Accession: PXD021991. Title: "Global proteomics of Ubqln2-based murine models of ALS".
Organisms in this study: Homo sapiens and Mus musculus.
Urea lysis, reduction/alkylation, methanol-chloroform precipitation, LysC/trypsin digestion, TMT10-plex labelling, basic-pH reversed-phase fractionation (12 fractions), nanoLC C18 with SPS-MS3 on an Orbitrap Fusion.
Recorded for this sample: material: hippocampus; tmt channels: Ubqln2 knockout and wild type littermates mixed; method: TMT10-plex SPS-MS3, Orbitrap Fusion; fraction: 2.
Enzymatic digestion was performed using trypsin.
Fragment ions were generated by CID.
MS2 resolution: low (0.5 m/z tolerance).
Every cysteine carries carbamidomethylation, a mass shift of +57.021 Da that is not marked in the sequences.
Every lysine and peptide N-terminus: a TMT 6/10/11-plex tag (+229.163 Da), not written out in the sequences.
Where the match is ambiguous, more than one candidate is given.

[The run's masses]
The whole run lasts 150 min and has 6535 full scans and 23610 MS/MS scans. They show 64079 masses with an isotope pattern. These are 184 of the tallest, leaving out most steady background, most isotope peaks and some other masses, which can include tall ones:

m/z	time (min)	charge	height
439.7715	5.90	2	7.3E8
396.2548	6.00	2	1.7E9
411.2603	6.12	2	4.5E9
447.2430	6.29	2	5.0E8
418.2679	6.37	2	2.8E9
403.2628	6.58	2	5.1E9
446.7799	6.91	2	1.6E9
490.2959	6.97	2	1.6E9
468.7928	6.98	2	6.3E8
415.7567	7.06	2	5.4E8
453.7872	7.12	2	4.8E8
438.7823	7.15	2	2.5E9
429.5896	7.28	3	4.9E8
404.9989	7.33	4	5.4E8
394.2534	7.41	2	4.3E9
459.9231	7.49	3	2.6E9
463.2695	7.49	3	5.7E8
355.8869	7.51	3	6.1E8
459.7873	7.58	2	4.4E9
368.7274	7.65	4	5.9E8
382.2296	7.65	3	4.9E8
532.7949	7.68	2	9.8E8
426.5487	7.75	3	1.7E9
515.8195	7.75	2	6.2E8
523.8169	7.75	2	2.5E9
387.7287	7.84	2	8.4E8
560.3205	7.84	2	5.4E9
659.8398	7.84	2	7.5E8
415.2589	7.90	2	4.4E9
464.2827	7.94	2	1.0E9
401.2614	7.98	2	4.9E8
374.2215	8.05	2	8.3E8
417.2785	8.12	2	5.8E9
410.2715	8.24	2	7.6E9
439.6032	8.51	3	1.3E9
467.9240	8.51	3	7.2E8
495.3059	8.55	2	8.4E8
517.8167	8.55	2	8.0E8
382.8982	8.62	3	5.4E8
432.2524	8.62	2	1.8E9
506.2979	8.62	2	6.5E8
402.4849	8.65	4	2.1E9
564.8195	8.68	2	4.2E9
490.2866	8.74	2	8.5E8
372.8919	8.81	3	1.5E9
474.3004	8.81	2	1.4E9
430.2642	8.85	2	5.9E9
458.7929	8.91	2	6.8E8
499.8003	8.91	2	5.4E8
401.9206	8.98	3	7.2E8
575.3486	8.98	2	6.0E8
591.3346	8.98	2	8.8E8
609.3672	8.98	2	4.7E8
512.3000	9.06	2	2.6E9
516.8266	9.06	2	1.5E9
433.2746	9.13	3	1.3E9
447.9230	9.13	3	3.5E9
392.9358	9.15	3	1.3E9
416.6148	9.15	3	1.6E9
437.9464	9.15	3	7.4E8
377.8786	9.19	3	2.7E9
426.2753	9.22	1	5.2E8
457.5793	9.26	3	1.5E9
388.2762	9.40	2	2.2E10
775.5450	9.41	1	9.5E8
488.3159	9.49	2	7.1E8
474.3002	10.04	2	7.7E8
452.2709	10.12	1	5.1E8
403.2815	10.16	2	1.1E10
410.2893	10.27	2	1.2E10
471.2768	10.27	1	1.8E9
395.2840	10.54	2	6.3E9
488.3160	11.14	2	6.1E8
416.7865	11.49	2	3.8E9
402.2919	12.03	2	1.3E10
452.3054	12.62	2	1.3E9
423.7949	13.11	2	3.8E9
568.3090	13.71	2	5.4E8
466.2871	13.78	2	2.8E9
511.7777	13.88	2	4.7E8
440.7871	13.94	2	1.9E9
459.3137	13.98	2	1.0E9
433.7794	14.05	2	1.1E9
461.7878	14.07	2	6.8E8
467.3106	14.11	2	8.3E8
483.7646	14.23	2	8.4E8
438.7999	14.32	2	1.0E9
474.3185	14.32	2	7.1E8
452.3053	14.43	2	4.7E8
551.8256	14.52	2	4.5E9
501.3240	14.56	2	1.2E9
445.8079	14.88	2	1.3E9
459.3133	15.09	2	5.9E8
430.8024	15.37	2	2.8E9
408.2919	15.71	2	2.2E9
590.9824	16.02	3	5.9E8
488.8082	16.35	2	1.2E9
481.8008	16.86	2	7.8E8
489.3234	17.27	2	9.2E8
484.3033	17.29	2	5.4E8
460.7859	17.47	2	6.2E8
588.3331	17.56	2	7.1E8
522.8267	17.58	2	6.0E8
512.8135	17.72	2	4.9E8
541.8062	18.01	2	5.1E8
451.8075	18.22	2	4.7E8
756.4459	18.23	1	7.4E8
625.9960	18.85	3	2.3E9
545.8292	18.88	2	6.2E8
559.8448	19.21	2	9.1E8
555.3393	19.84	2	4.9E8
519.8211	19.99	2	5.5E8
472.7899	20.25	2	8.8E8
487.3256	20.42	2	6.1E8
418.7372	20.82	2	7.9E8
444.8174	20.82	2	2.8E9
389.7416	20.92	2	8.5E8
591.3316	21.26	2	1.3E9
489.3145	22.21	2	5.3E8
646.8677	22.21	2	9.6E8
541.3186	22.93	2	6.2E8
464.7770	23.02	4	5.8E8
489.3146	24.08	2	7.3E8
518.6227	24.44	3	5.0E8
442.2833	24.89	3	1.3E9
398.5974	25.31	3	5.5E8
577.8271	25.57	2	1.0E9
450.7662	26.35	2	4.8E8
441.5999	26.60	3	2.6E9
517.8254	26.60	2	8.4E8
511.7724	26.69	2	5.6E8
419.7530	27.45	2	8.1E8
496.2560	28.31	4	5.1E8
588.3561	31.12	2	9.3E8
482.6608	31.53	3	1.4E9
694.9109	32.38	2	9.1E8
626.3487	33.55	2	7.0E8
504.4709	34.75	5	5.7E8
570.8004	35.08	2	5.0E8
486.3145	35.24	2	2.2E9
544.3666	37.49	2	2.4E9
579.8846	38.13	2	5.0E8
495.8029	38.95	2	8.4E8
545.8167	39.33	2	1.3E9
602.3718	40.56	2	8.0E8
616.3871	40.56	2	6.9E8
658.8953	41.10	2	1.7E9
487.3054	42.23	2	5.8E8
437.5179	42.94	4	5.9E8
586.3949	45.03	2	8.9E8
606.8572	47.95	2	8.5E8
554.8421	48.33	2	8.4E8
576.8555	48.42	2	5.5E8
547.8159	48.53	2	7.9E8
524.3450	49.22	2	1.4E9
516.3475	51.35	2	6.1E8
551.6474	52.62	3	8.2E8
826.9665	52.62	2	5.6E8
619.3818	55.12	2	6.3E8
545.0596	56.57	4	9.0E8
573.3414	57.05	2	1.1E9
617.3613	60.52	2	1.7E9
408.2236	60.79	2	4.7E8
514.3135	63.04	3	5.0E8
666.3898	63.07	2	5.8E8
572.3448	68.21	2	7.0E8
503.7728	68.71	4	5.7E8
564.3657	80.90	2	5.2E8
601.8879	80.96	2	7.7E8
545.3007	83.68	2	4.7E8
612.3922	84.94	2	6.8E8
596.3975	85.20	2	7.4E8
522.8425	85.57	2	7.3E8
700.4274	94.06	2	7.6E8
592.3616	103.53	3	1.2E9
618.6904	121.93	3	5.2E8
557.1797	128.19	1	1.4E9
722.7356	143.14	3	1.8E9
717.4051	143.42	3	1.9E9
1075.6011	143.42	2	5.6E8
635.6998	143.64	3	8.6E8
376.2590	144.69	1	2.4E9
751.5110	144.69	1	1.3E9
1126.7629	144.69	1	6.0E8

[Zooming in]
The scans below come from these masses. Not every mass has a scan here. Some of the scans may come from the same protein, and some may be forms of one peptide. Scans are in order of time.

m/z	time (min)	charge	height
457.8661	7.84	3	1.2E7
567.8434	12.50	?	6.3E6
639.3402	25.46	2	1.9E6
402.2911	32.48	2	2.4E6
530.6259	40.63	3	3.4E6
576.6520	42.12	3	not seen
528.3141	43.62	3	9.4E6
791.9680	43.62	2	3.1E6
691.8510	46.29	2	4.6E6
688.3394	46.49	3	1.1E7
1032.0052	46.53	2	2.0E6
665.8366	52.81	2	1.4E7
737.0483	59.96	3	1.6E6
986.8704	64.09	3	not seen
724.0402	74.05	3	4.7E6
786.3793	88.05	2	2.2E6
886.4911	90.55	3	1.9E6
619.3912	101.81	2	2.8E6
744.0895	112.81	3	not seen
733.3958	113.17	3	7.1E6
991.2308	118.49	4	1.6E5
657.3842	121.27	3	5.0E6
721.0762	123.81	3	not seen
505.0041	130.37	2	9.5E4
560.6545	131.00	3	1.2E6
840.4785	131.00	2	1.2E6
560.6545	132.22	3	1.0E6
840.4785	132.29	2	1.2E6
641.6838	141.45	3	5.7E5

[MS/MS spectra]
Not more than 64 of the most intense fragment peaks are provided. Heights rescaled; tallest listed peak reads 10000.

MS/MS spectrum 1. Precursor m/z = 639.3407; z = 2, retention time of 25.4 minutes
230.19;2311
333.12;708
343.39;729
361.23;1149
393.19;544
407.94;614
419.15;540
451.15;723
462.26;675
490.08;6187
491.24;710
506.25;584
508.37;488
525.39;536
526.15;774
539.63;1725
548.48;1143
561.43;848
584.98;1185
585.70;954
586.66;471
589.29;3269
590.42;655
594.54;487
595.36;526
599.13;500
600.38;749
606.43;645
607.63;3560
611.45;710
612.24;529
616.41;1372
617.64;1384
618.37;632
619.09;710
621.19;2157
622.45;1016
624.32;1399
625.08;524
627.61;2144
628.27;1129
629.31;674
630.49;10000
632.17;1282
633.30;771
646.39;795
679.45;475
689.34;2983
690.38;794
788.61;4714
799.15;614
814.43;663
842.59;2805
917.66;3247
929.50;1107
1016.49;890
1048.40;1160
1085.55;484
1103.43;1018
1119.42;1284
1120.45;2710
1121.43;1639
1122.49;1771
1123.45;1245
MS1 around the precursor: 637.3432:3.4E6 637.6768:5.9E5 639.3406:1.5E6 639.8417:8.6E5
Ranking:
1. MEVGPVSSSR - 0.99
Protein: Elongator complex protein 4 (Elp4, Q9ER73)
Peak assignments: a(1) (333.12); b(1) (361.23); y(4)-NH3 (419.15); a(2) (462.26); b(2) (490.08); b(2) isotope (491.24); a(3) (561.43); b(3) (589.29); b(3) isotope (590.42); a(4) (618.37); b(4)-H2O (628.27); precursor-H2O^2 (630.49); y(6) (632.17); b(4) (646.39); y(7) (689.34); y(7) isotope (690.38); y(8) (788.61); a(6) (814.43); b(6) (842.59); y(9) (917.66); b(7) (929.50); b(8) (1016.49); b(9)-H2O (1085.55); b(9) (1103.43)

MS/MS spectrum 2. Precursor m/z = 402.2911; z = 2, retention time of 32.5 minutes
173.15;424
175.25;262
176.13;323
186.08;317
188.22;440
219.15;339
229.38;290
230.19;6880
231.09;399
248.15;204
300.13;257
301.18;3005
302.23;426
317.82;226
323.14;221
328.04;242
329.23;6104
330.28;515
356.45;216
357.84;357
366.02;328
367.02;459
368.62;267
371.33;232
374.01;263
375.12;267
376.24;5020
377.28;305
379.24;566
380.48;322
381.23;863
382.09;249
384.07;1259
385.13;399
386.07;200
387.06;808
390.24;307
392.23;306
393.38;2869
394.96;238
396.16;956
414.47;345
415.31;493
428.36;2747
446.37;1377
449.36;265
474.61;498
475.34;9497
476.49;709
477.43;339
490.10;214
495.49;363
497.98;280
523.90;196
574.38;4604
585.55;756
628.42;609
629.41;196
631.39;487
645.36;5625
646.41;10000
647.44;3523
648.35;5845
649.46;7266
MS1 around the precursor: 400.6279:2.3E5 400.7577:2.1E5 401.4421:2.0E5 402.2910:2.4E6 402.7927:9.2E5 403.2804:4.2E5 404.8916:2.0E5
Ranking: unidentified

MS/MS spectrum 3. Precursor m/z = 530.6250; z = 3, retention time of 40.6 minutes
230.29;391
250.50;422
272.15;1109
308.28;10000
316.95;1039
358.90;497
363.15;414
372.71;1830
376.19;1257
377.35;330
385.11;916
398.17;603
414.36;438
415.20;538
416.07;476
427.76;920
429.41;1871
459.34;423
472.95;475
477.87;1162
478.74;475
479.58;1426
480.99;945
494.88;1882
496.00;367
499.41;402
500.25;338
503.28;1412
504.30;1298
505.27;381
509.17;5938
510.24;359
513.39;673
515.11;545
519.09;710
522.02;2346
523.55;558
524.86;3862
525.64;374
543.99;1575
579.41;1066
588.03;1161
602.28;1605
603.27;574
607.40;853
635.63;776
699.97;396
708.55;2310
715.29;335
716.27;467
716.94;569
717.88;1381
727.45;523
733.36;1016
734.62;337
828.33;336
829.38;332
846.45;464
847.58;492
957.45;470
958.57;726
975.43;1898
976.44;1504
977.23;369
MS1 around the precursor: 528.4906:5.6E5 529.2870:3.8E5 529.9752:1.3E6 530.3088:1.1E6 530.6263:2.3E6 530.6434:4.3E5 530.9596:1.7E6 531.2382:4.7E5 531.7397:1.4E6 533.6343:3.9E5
Ranking:
1. RNDELMVSLQR - 0.99
Protein: Janus kinase and microtubule-interacting protein 2 (JAKMIP2, Q96AA8, Homo sapiens)
Peak assignments: b(3)^2 (308.28); b(4)^2 (372.71); y(3)-H2O (398.17); b(5)^2 (429.41); b(6)^2 (494.88); y(4) (503.28); precursor-H2O^3 (524.86); b(8)^2 (588.03); y(5) (602.28); y(5) isotope (603.27); b(10)^2 (708.55); y(6) (733.36); y(7) (846.45); y(8) (975.43); y(8) isotope (976.44)

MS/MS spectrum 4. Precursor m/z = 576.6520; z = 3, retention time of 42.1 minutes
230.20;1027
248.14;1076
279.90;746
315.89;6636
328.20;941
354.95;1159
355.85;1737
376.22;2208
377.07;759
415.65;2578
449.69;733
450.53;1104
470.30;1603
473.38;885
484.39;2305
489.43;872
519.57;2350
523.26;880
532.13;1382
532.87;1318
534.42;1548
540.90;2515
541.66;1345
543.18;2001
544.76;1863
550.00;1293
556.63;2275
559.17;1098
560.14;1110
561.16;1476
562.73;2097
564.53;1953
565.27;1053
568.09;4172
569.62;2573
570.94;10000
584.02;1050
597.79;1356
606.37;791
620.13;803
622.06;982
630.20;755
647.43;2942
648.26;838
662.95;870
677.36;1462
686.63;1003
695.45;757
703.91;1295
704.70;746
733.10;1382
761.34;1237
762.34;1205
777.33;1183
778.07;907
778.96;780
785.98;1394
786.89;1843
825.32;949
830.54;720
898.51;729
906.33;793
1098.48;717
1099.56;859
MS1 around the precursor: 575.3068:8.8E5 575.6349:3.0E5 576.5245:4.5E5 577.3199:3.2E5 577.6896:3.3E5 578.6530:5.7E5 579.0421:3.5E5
Ranking:
1. REDAEHNLVLFR - 0.99
Protein: Peripherin (Prph, P15331)
Peak assignments: b(3)^2 (315.89); y(7)^2 (449.69); b(6)^2 (484.39); y(4) (534.42); y(9)^2 (550.00); precursor-H2O^3 (570.94); b(8)^2 (597.79); b(3) (630.20); y(5) (647.43); y(5) isotope (648.26); b(10)^2 (703.91); y(6) (761.34); b(11)^2 (777.33); b(5) (830.54); y(7) (898.51); y(9) (1098.48)

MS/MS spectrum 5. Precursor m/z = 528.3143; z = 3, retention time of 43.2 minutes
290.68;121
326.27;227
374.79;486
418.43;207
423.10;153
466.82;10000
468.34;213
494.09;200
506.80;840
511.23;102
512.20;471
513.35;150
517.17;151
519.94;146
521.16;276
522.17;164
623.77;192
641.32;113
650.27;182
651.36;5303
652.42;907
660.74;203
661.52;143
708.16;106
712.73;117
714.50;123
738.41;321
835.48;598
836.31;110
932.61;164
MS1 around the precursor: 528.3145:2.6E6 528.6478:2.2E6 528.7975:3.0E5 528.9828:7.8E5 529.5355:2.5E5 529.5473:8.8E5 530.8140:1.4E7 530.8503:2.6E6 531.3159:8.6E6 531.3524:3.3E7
Ranking:
1. GVPPAPPPPAAVQR - 0.90
Protein: Potassium/sodium hyperpolarization-activated cyclic nucleotide-gated channel 1 (Hcn1, O88704)
Peak assignments: b(5)^2 (326.27); b(6)^2 (374.79); y(8)^2 (418.43); y(9)^2 (466.82); b(5) (651.36); b(5) isotope (652.42); y(7) (738.41); y(8) (835.48); y(8) isotope (836.31)

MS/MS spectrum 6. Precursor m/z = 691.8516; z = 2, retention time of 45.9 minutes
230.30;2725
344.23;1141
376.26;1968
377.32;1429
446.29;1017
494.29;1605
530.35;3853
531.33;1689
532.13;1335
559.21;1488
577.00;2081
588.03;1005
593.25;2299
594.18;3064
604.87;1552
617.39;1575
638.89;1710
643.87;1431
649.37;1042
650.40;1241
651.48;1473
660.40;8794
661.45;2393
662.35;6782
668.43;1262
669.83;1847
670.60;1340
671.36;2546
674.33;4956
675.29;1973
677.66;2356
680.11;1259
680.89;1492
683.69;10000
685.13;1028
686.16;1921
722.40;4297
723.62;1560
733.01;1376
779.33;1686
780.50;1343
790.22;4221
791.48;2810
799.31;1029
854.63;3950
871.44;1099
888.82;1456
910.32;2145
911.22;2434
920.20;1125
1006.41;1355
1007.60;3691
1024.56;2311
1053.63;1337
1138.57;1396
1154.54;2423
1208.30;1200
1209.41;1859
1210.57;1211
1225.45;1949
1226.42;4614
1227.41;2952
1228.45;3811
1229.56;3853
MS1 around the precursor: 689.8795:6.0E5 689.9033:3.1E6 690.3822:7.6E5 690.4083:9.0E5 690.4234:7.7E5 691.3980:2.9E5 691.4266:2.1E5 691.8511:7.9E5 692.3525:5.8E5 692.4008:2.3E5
Ranking:
1. FSEEGMINAR - 0.99
Protein: Teneurin-2 (Tenm2, Q9WTS5)
Peak assignments: b(2)-H2O (446.29); b(3) (593.25); precursor-NH3^2 (683.69); b(4) (722.40); b(5) (779.33); y(7) (790.22); b(6) (910.32); y(9) (1006.41)

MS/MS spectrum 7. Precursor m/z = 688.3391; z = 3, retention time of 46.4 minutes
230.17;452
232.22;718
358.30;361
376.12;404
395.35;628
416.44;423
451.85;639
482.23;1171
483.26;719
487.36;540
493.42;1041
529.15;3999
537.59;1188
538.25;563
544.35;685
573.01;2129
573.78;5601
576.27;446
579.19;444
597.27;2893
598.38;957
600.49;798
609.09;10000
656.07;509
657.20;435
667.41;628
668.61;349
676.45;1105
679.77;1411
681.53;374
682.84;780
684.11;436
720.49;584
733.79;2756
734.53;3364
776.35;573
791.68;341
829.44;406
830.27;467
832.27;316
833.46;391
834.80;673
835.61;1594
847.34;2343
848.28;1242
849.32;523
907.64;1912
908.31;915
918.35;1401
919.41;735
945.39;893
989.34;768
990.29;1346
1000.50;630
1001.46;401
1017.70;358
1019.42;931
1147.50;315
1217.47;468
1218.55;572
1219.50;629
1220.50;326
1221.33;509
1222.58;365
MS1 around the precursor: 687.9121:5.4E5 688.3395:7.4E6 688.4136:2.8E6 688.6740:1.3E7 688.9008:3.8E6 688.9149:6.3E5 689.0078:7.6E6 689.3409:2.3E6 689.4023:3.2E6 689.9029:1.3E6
Ranking:
1. YAQPAAATAAAYSDSYGR - 0.99
Protein: RNA binding protein fox-1 homolog 3 (Rbfox3, Q8BIF2)
Peak assignments: y(2) (232.22); y(4) (482.23); b(9)-H2O^2 (529.15); b(9)^2 (537.59); b(10)^2 (573.78); y(5)-H2O (579.19); y(5) (597.27); y(5) isotope (598.38); b(11)^2 (609.09); b(13)^2 (733.79); y(7)-H2O (829.44); y(7)-NH3 (830.27); y(7) (847.34); y(7) isotope (848.28); b(16)-H2O^2 (907.64); y(8) (918.35); y(8) isotope (919.41); b(17)^2 (945.39); y(9) (989.34)

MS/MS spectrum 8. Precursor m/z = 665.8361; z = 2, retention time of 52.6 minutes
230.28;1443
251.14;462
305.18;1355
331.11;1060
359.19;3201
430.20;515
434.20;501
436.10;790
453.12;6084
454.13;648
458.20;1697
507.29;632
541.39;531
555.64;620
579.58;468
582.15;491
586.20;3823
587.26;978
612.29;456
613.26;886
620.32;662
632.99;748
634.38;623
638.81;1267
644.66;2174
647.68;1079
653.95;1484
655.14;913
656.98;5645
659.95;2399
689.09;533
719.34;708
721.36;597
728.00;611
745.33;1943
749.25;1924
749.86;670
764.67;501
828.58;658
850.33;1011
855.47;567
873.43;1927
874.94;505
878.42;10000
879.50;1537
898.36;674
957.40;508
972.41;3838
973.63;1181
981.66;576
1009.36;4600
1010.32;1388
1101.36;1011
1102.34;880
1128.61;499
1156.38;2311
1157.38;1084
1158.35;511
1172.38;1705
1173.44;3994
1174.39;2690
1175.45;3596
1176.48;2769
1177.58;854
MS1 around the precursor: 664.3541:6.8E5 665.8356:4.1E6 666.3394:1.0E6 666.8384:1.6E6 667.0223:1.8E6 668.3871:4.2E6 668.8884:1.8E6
Ranking:
1. EVQYEMFR - 0.99
Protein: Teneurin-2 (Tenm2, Q9WTS5)
Peak assignments: y(2)-NH3 (305.18); a(1) (331.11); b(1) (359.19); a(2) (430.20); y(3)-NH3 (436.10); y(3) (453.12); y(3) isotope (454.13); b(2) (458.20); y(4) (582.15); b(3) (586.20); b(3) isotope (587.26); precursor-H2O^2 (656.98); a(4) (721.36); y(5) (745.33); b(4) (749.25); a(5) (850.33); y(6)-H2O (855.47); y(6) (873.43); b(5) (878.42); b(5) isotope (879.50); y(7) (972.41); b(6) (1009.36); b(6) isotope (1010.32); b(7) (1156.38); b(7) isotope (1157.38)

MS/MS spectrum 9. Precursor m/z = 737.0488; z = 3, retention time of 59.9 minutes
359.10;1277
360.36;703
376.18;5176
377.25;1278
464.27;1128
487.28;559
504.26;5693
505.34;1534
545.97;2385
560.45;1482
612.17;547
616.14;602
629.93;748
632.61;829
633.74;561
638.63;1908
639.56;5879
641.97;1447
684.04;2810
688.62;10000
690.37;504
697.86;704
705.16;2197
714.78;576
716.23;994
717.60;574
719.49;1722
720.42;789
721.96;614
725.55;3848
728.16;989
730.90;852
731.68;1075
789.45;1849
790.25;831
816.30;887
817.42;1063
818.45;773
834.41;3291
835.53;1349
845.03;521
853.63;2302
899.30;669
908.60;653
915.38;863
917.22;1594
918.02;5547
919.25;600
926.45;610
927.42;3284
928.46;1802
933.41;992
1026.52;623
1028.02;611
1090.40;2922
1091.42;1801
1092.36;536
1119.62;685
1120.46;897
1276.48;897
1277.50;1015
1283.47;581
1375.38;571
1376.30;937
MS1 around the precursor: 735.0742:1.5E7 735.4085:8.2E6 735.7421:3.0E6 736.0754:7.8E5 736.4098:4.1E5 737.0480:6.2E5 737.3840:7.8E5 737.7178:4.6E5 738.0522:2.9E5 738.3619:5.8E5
Ranking:
1. EPSGGGGGVYWVDSQQK - 0.99
Protein: Exosome complex component RRP40 (Exosc3, Q7TQK4)
Peak assignments: b(1) (359.10); y(4)^2 (360.36); y(1) (376.18); y(1) isotope (377.25); b(9)^2 (464.27); y(2)-NH3 (487.28); y(2) (504.26); y(2) isotope (505.34); b(10)^2 (545.97); y(7)^2 (560.45); b(11)-H2O^2 (629.93); b(11)^2 (638.63); y(8)^2 (641.97); b(12)^2 (688.62); y(4) (719.49); y(4) isotope (720.42); b(14)^2 (789.45); y(5)-H2O (816.30); y(5)-NH3 (817.42); y(5) (834.41); y(5) isotope (835.53); b(15)^2 (853.63); b(16)-H2O^2 (908.60); y(6)-H2O (915.38); b(9) (927.42); b(9) isotope (928.46); y(6) (933.41); b(10) (1090.40); b(10) isotope (1091.42); y(7) (1119.62); b(11) (1276.48)

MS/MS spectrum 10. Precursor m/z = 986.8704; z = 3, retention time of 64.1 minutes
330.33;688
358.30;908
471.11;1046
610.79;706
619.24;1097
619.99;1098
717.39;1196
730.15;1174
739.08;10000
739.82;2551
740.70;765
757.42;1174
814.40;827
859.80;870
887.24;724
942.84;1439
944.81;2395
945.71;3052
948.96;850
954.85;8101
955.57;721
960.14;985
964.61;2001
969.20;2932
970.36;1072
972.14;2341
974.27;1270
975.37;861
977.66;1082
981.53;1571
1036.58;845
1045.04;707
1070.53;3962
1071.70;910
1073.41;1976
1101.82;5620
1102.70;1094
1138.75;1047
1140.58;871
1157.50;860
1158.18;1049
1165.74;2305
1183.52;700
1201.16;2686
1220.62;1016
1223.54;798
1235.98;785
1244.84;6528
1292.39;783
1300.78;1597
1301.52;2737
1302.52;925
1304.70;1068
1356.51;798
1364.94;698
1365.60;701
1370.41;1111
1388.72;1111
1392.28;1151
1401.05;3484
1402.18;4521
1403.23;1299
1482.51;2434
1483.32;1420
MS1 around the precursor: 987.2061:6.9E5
Ranking:
1. QLSAQGGAQPSVEAPAPPRPTATQLTR - 0.99
Protein: Mitochondrial glutamate carrier 1 (Slc25a22, Q9D6M3)
Peak assignments: a(1) (330.33); b(1) (358.30); b(2) (471.11); y(14)^2 (739.08); b(5) (757.42); b(6) (814.40); y(18)^2 (944.81); b(19)^2 (1036.58); y(20)^2 (1045.04); b(9) (1070.53); b(9) isotope (1071.70); y(21)^2 (1073.41); y(22)^2 (1101.82); y(10) (1140.58); y(23)^2 (1165.74); y(24)^2 (1201.16); y(11)-NH3 (1220.62); y(25)^2 (1244.84); y(26)-H2O^2 (1292.39); y(26)^2 (1301.52); y(13)-NH3 (1388.72)

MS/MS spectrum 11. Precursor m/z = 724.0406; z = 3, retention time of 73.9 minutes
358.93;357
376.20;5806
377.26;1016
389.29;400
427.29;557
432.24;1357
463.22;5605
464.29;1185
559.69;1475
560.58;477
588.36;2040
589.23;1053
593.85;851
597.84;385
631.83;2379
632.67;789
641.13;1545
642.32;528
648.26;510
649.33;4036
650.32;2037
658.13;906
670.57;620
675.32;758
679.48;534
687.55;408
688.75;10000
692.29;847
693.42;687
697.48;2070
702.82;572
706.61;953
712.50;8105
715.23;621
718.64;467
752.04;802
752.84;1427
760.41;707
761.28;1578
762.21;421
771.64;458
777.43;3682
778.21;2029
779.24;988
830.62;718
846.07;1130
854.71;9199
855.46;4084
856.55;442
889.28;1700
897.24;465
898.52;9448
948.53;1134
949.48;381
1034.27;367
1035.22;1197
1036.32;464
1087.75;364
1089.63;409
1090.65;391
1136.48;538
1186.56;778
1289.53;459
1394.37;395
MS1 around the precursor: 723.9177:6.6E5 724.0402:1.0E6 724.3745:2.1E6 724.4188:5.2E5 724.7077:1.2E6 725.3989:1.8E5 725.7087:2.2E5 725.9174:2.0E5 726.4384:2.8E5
Ranking:
1. MAPSTCASTGSLQWSK - 0.99
Protein: Disintegrin and metalloproteinase domain-containing protein 10 (Adam10, O35598)
Peak assignments: y(1) (376.20); y(1) isotope (377.26); y(4)^2 (389.29); b(2) (432.24); y(2) (463.22); y(2) isotope (464.29); b(10)-H2O^2 or a(4) (588.36); b(11)-H2O^2 (631.83); b(11)^2 (641.13); y(3) (649.33); y(3) isotope (650.32); b(12)^2 (697.48); b(13)-H2O^2 or b(13)-NH3^2 (752.84); y(4)-NH3 (760.41); b(13)^2 (761.28); y(4) (777.43); b(14)^2 (854.71); b(7) (948.53); b(7) isotope (949.48); b(9) (1136.48)

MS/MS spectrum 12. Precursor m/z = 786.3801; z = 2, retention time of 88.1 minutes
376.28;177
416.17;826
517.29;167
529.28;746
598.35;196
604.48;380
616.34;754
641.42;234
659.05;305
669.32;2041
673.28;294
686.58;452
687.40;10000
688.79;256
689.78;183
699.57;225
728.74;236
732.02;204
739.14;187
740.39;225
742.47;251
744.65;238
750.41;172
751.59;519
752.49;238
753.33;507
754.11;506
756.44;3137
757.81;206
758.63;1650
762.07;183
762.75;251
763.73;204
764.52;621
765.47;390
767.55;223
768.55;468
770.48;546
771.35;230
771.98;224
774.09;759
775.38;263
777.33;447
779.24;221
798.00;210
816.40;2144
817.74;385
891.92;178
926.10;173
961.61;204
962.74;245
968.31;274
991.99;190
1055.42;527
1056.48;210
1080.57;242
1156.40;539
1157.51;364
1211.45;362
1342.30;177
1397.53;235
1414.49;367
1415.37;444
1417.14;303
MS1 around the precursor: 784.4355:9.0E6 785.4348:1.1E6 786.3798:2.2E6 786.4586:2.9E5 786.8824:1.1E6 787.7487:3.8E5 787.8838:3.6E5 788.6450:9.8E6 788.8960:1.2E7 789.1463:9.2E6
Ranking:
1. WTSPDYTMWR - 0.99
Protein: Teneurin-2 (Tenm2, Q9WTS5)
Peak assignments: b(1) (416.17); b(2) (517.29); b(3) (604.48); a(4) (673.28); y(5) (756.44); b(5) (816.40); y(7) (968.31); y(8) (1055.42); y(8) isotope (1056.48); b(7) (1080.57); y(9) (1156.40); y(9) isotope (1157.51); b(8) (1211.45); b(9) (1397.53)

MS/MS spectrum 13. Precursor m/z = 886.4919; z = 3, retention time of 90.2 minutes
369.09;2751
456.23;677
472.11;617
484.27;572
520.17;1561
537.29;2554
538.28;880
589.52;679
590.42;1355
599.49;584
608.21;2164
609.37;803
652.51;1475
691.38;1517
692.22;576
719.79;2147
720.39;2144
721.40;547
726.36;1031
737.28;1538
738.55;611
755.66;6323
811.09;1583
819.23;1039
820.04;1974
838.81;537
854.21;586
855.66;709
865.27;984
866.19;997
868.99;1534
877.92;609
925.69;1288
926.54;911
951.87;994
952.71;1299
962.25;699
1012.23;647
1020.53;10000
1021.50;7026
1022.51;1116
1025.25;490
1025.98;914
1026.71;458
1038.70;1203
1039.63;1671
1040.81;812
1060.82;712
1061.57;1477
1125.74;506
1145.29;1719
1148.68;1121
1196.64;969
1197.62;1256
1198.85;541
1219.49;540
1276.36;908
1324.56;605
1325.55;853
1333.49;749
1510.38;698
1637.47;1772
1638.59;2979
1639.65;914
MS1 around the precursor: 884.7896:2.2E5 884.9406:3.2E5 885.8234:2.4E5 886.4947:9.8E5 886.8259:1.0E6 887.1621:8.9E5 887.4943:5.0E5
Ranking:
1. ILAAQAQLSAQGGAQPSVEAPAPPR - 0.99
Protein: Mitochondrial glutamate carrier 1 (Slc25a22, Q9D6M3)
Peak assignments: y(3) (369.09); b(2) (456.23); y(5)-NH3 or b(8)^2 (520.17); y(5) (537.29); y(5) isotope (538.28); y(6) (608.21); y(6) isotope (609.37); b(12)^2 (691.38); b(13)^2 (719.79); b(5) (726.36); y(7) (737.28); b(14)^2 (755.66); b(15)^2 or y(8)-NH3 (819.23); b(7) (925.69); b(7) isotope (926.54); y(10) (1020.53); y(10) isotope (1021.50); b(19)^2 (1025.98); b(8) (1038.70); b(20)^2 (1061.57); b(9) (1125.74); b(22)^2 (1145.29); y(11) (1148.68); b(10) (1196.64); y(12) (1219.49); y(13) (1276.36); b(11) (1324.56); y(14) (1333.49)

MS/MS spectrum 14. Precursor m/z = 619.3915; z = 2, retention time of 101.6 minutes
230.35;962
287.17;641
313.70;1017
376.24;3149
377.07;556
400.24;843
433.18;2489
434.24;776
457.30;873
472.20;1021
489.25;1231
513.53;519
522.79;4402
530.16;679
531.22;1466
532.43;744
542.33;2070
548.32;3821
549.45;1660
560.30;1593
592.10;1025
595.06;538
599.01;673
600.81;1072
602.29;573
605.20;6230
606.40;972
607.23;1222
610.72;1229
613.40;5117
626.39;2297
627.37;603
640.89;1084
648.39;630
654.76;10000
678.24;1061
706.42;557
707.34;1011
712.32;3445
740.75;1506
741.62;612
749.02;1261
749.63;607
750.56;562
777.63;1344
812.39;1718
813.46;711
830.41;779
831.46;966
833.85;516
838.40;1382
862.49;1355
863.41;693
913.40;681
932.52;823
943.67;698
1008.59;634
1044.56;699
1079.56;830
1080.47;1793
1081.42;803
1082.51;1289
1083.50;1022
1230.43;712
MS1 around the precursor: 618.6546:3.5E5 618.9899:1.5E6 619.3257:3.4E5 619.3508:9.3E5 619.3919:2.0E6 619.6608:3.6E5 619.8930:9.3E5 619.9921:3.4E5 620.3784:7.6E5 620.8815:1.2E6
Ranking:
1. GIMFAIK - 0.90
Protein: Teneurin-2 (Tenm2, Q9WTS5)
Peak assignments: b(1) (287.17); y(1) (376.24); y(1) isotope (377.07); b(2) (400.24); y(2)-NH3 (472.20); y(2) (489.25); b(3) (531.22); y(3)-H2O (542.33); y(3) (560.30); b(4) (678.24); y(4) (707.34); y(5) (838.40); b(6) (862.49); b(6) isotope (863.41)

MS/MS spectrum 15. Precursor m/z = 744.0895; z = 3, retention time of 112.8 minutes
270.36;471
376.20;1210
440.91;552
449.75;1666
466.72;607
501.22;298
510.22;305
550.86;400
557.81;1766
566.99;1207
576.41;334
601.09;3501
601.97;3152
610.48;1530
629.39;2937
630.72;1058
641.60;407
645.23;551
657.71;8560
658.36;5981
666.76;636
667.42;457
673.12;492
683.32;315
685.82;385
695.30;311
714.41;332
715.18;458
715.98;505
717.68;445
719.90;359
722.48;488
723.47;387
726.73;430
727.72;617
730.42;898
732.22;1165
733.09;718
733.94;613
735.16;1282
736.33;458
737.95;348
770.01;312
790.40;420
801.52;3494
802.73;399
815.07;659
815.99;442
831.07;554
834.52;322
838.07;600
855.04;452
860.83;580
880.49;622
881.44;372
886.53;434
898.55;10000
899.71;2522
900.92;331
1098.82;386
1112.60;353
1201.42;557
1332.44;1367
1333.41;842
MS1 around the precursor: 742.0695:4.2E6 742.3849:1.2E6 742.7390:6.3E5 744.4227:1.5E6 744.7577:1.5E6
Ranking:
1. MDSAVQASLSLPATPVGK - 0.99
Protein: Nuclear distribution protein nudE-like 1 (Ndel1, Q9ERR1)
Peak assignments: y(1) (376.20); y(7)^2 (449.75); b(9)-H2O^2 (557.81); b(9)^2 (566.99); b(10)-H2O^2 (601.09); b(10)^2 (610.48); y(4) (629.39); b(11)-H2O^2 (657.71); y(5) (730.42); y(6) or b(14)^2 (801.52); y(15)^2 (834.52); y(7)-H2O (880.49); y(7)-H2O isotope (881.44); y(7) (898.55)

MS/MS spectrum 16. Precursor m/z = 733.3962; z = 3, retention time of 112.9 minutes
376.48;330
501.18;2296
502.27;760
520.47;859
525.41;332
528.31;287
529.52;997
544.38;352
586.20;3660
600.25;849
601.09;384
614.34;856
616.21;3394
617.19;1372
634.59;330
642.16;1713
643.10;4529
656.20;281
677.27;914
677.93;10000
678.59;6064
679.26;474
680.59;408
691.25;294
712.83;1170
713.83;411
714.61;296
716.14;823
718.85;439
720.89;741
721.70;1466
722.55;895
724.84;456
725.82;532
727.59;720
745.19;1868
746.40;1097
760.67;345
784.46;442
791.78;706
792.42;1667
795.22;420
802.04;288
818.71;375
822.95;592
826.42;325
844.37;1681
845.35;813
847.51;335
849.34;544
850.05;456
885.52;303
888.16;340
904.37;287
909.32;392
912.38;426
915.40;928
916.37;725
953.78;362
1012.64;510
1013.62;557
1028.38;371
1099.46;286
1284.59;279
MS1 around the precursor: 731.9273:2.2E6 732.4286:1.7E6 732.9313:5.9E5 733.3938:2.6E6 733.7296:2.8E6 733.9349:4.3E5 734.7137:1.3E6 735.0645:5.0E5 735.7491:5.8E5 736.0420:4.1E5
Ranking:
1. EQIPAGTMLLAVEDPQTR - 0.90
Protein: L-fucose kinase (Fcsk, Q7TMC8)
Peak assignments: y(4) (501.18); y(4) isotope (502.27); b(9)^2 (586.20); b(3) (600.25); b(3) isotope (601.09); y(5) (616.21); y(5) isotope (617.19); b(10)^2 (642.16); b(11)^2 (677.93); y(13)^2 (716.14); y(6) (745.19); b(13)^2 (792.42); y(7) (844.37); y(7) isotope (845.35); b(14)^2 (849.34); y(8) (915.40); b(17)^2 (1012.64); y(9) (1028.38)

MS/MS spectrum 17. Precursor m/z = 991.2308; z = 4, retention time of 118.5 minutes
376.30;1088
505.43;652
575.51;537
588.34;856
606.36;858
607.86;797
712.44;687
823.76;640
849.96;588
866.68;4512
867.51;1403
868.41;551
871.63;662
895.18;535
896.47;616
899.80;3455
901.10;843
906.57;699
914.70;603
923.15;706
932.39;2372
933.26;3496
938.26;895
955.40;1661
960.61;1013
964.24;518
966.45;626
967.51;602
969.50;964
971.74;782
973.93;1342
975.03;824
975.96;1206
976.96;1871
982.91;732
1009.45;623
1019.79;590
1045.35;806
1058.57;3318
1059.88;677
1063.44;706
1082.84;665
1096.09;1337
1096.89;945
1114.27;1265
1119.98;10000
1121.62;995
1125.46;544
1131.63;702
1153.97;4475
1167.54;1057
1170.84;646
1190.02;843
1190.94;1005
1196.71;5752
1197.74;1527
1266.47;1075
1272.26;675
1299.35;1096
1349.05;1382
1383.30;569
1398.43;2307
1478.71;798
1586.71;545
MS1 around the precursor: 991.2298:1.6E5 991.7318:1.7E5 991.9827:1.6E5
Ranking: unidentified

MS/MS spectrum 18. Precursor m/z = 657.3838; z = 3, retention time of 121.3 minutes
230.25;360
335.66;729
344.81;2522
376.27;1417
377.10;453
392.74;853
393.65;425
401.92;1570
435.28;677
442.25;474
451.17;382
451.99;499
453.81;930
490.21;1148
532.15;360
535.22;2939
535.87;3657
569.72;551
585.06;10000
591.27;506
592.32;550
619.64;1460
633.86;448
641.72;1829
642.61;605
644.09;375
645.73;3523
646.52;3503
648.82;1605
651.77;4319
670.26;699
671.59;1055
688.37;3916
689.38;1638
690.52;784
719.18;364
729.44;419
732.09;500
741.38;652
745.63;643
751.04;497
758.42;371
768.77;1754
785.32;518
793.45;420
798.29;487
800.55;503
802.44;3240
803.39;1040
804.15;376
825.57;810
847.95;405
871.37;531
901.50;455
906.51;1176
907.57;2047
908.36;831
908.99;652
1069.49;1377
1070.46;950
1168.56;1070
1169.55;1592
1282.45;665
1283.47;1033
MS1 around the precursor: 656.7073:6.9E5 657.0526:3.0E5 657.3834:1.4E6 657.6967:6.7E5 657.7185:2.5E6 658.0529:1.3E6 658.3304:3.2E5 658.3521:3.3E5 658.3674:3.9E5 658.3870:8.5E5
Ranking:
1. TVLSYLYVNPTNK - 0.99
Protein: VPS10 domain-containing receptor SorCS3 (Sorcs3, Q8VI51)
Peak assignments: y(4)^2 (344.81); y(1) (376.27); y(1) isotope (377.10); y(5)^2 (401.92); y(6)-H2O^2 (442.25); y(6)^2 (451.17); b(6)^2 (453.81); y(2) (490.21); b(7)^2 (535.22); b(8)^2 (585.06); y(3) (591.27); b(9)^2 (641.72); y(4) (688.37); y(4) isotope (689.38); y(5)-NH3 (785.32); b(5) (793.45); y(5) (802.44); y(5) isotope (803.39); y(6) (901.50); b(6) (906.51); b(7) (1069.49); b(7) isotope (1070.46); b(8) (1168.56)

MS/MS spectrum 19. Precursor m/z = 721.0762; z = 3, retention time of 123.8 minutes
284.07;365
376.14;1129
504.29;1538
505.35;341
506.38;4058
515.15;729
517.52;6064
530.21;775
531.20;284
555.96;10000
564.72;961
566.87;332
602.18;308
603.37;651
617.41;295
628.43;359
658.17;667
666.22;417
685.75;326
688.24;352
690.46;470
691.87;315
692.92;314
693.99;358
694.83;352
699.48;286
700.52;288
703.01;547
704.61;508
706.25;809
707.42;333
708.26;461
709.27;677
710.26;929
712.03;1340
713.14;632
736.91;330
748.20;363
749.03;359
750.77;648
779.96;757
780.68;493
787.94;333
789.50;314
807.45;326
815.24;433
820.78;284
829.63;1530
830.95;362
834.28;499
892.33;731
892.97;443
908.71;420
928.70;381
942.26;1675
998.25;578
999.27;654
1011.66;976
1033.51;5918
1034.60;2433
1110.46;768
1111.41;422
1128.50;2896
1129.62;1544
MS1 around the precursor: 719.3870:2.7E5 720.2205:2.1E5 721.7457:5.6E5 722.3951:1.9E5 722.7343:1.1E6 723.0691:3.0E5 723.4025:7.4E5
Ranking:
1. VEVEEITVPEGFVQK - 0.99
Protein: L-fucose kinase (Fcsk, Q7TMC8)
Peak assignments: y(1) (376.14); y(2) (504.29); y(2) isotope (505.35); b(7)-H2O^2 (506.38); y(7)^2 (517.52); b(8)-H2O^2 (555.96); b(8)^2 (564.72); y(8)^2 (566.87); y(3) (603.37); y(9)^2 (617.41); b(11)^2 (706.25); b(12)^2 (779.96); y(5) (807.45); b(13)^2 (829.63); y(7) (1033.51); y(7) isotope (1034.60); b(8) (1128.50); b(8) isotope (1129.62)

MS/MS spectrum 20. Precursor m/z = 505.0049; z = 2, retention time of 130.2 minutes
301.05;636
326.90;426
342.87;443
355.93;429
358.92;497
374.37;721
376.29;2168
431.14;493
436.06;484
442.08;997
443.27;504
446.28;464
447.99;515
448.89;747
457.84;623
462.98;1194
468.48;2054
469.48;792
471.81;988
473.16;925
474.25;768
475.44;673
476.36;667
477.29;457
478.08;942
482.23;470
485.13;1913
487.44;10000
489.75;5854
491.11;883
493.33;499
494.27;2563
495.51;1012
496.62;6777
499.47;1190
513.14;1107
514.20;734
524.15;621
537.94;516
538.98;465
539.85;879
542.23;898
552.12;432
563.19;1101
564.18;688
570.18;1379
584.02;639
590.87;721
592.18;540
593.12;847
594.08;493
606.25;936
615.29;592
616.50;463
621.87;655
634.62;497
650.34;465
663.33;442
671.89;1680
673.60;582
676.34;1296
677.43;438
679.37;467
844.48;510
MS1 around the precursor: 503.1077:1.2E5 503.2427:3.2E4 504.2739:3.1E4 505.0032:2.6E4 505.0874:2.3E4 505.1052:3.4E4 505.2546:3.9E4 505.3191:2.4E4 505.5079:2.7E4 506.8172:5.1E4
Ranking: unidentified

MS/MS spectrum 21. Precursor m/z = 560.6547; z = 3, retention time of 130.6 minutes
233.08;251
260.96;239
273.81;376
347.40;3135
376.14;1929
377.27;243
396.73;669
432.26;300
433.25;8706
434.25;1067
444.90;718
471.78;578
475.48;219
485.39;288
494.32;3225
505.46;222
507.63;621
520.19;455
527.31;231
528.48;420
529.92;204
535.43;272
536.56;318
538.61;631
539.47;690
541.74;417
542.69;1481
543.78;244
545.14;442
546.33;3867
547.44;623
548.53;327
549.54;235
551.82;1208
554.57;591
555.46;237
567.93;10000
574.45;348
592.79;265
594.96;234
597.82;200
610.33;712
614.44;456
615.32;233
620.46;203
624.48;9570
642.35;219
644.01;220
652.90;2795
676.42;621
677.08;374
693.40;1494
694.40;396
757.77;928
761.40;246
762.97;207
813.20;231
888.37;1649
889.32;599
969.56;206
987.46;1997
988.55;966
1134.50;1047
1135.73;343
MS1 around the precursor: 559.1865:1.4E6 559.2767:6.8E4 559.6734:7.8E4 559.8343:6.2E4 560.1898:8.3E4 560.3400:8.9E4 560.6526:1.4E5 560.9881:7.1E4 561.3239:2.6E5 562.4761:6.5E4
Ranking:
1. AILDDMVM(ox)LGK - 0.99
Protein: Long-chain-fatty-acid--CoA ligase 6 (Acsl6, Q91WC3)
Peak assignments: y(4)^2 (347.40); y(1) (376.14); y(1) isotope (377.27); y(5)^2 (396.73); y(2) (433.25); y(2) isotope (434.25); b(7)^2 (494.32); b(3) (527.31); y(3) (546.33); y(3) isotope (547.44); b(8)^2 (567.93); b(9)^2 (624.48); b(4) (642.35); b(10)^2 (652.90); y(4) (693.40); y(4) isotope (694.40); b(6) (888.37); b(6) isotope (889.32); b(7) (987.46); b(7) isotope (988.55); b(8) (1134.50)

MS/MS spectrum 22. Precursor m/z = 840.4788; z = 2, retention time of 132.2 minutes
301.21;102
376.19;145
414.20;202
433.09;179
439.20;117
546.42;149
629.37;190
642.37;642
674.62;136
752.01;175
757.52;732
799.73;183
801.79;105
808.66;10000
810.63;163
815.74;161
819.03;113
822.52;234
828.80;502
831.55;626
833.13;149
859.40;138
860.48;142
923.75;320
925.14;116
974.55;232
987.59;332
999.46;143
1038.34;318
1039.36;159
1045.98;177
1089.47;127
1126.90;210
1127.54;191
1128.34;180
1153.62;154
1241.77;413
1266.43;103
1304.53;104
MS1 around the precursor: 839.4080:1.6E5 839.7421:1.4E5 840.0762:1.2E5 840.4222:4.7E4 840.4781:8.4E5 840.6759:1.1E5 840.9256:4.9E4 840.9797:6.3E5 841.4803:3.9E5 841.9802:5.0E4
Ranking:
1. AILDDMVM(ox)LGK - 0.95
Protein: Long-chain-fatty-acid--CoA ligase 6 (Acsl6, Q91WC3)
Peak assignments: b(2) (414.20); b(4) (642.37); b(5) (757.52); precursor-H2O^2 (831.55); y(6) (923.75); b(7) (987.59); y(7) (1038.34); y(7) isotope (1039.36)

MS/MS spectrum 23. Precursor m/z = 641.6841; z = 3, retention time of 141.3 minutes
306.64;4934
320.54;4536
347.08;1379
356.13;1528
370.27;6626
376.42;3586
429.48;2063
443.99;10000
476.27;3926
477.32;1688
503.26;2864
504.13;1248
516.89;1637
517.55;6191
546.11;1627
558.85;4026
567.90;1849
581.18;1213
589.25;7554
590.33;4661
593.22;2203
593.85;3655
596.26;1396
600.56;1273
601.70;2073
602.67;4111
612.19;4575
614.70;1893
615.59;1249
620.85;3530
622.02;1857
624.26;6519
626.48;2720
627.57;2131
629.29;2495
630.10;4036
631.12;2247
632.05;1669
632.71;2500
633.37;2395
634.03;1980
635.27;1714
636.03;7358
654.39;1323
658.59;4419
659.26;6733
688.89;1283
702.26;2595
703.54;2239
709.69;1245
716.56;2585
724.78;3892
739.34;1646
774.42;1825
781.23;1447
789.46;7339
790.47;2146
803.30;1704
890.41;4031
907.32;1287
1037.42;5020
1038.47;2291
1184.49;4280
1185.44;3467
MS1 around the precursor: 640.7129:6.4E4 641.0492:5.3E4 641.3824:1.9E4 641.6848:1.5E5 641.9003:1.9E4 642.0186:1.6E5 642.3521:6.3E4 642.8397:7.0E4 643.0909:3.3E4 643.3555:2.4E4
Ranking:
1. LCHVFFTSLLETAR - 0.99
Protein: Exocyst complex component 8 (Exoc8, Q6PGF7)
Peak assignments: b(3)^2 (320.54); y(3) (347.08); b(4)^2 (370.27); b(5)^2 (443.99); y(4) (476.27); y(4) isotope (477.32); b(2) (503.26); b(2) isotope (504.13); b(6)^2 (517.55); b(7)^2 (567.90); y(5) (589.25); y(10)^2 (593.22); a(3) (612.19); y(6) (702.26); b(10)^2 (724.78); b(4) (739.34); y(7) (789.46); y(7) isotope (790.47); y(8) (890.41); y(9) (1037.42); y(9) isotope (1038.47); y(10) (1184.49); y(10) isotope (1185.44)

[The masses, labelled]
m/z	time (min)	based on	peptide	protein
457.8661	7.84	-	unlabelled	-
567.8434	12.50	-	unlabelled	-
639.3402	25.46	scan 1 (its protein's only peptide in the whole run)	MEVGPVSSSR	Elp4 (rests on one peptide)
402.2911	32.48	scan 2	unlabelled	-
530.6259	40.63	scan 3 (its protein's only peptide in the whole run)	RNDELMVSLQR	JAKMIP2 (rests on one peptide)
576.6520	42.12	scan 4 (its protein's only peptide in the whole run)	REDAEHNLVLFR	Prph (rests on one peptide)
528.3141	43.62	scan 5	GVPPAPPPPAAVQR	Hcn1
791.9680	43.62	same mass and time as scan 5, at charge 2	GVPPAPPPPAAVQR	Hcn1
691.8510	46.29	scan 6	FSEEGMINAR	Tenm2
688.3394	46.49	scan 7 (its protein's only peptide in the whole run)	YAQPAAATAAAYSDSYGR	Rbfox3 (rests on one peptide)
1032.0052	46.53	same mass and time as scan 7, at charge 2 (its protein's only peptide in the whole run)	YAQPAAATAAAYSDSYGR	Rbfox3 (rests on one peptide)
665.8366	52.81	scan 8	EVQYEMFR	Tenm2
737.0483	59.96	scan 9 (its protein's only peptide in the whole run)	EPSGGGGGVYWVDSQQK	Exosc3 (rests on one peptide)
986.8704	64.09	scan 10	QLSAQGGAQPSVEAPAPPRPTATQLTR	Slc25a22
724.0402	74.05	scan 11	MAPSTCASTGSLQWSK	Adam10
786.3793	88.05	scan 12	WTSPDYTMWR	Tenm2
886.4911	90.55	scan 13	ILAAQAQLSAQGGAQPSVEAPAPPR	Slc25a22
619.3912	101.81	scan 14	GIMFAIK	Tenm2
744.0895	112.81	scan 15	MDSAVQASLSLPATPVGK	Ndel1
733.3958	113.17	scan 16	EQIPAGTMLLAVEDPQTR	Fcsk
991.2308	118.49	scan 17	unlabelled	-
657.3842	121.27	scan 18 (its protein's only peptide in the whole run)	TVLSYLYVNPTNK	Sorcs3 (rests on one peptide)
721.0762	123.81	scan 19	VEVEEITVPEGFVQK	Fcsk
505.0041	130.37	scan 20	unlabelled	-
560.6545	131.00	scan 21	AILDDMVM(ox)LGK	Acsl6
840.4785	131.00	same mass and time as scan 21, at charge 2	AILDDMVM(ox)LGK	Acsl6
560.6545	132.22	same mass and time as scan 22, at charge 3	AILDDMVM(ox)LGK	Acsl6
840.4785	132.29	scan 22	AILDDMVM(ox)LGK	Acsl6
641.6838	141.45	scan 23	LCHVFFTSLLETAR	Exoc8

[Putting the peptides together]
- Scans 6, 8, 12 and 14: 4 peptides of Teneurin-2 (Tenm2, Q9WTS5). These scans cover residues 2069-2078, 2152-2159, 2427-2436 and 2561-2567 of its 2764 residues.
- Scans 10 and 13: 2 peptides of Mitochondrial glutamate carrier 1 (Slc25a22, Q9D6M3). These scans cover residues 143-175 of its 323 residues.
- Scans 16 and 19: 2 peptides of L-fucose kinase (Fcsk, Q7TMC8). These scans cover residues 36-53 and 908-922 of its 1090 residues.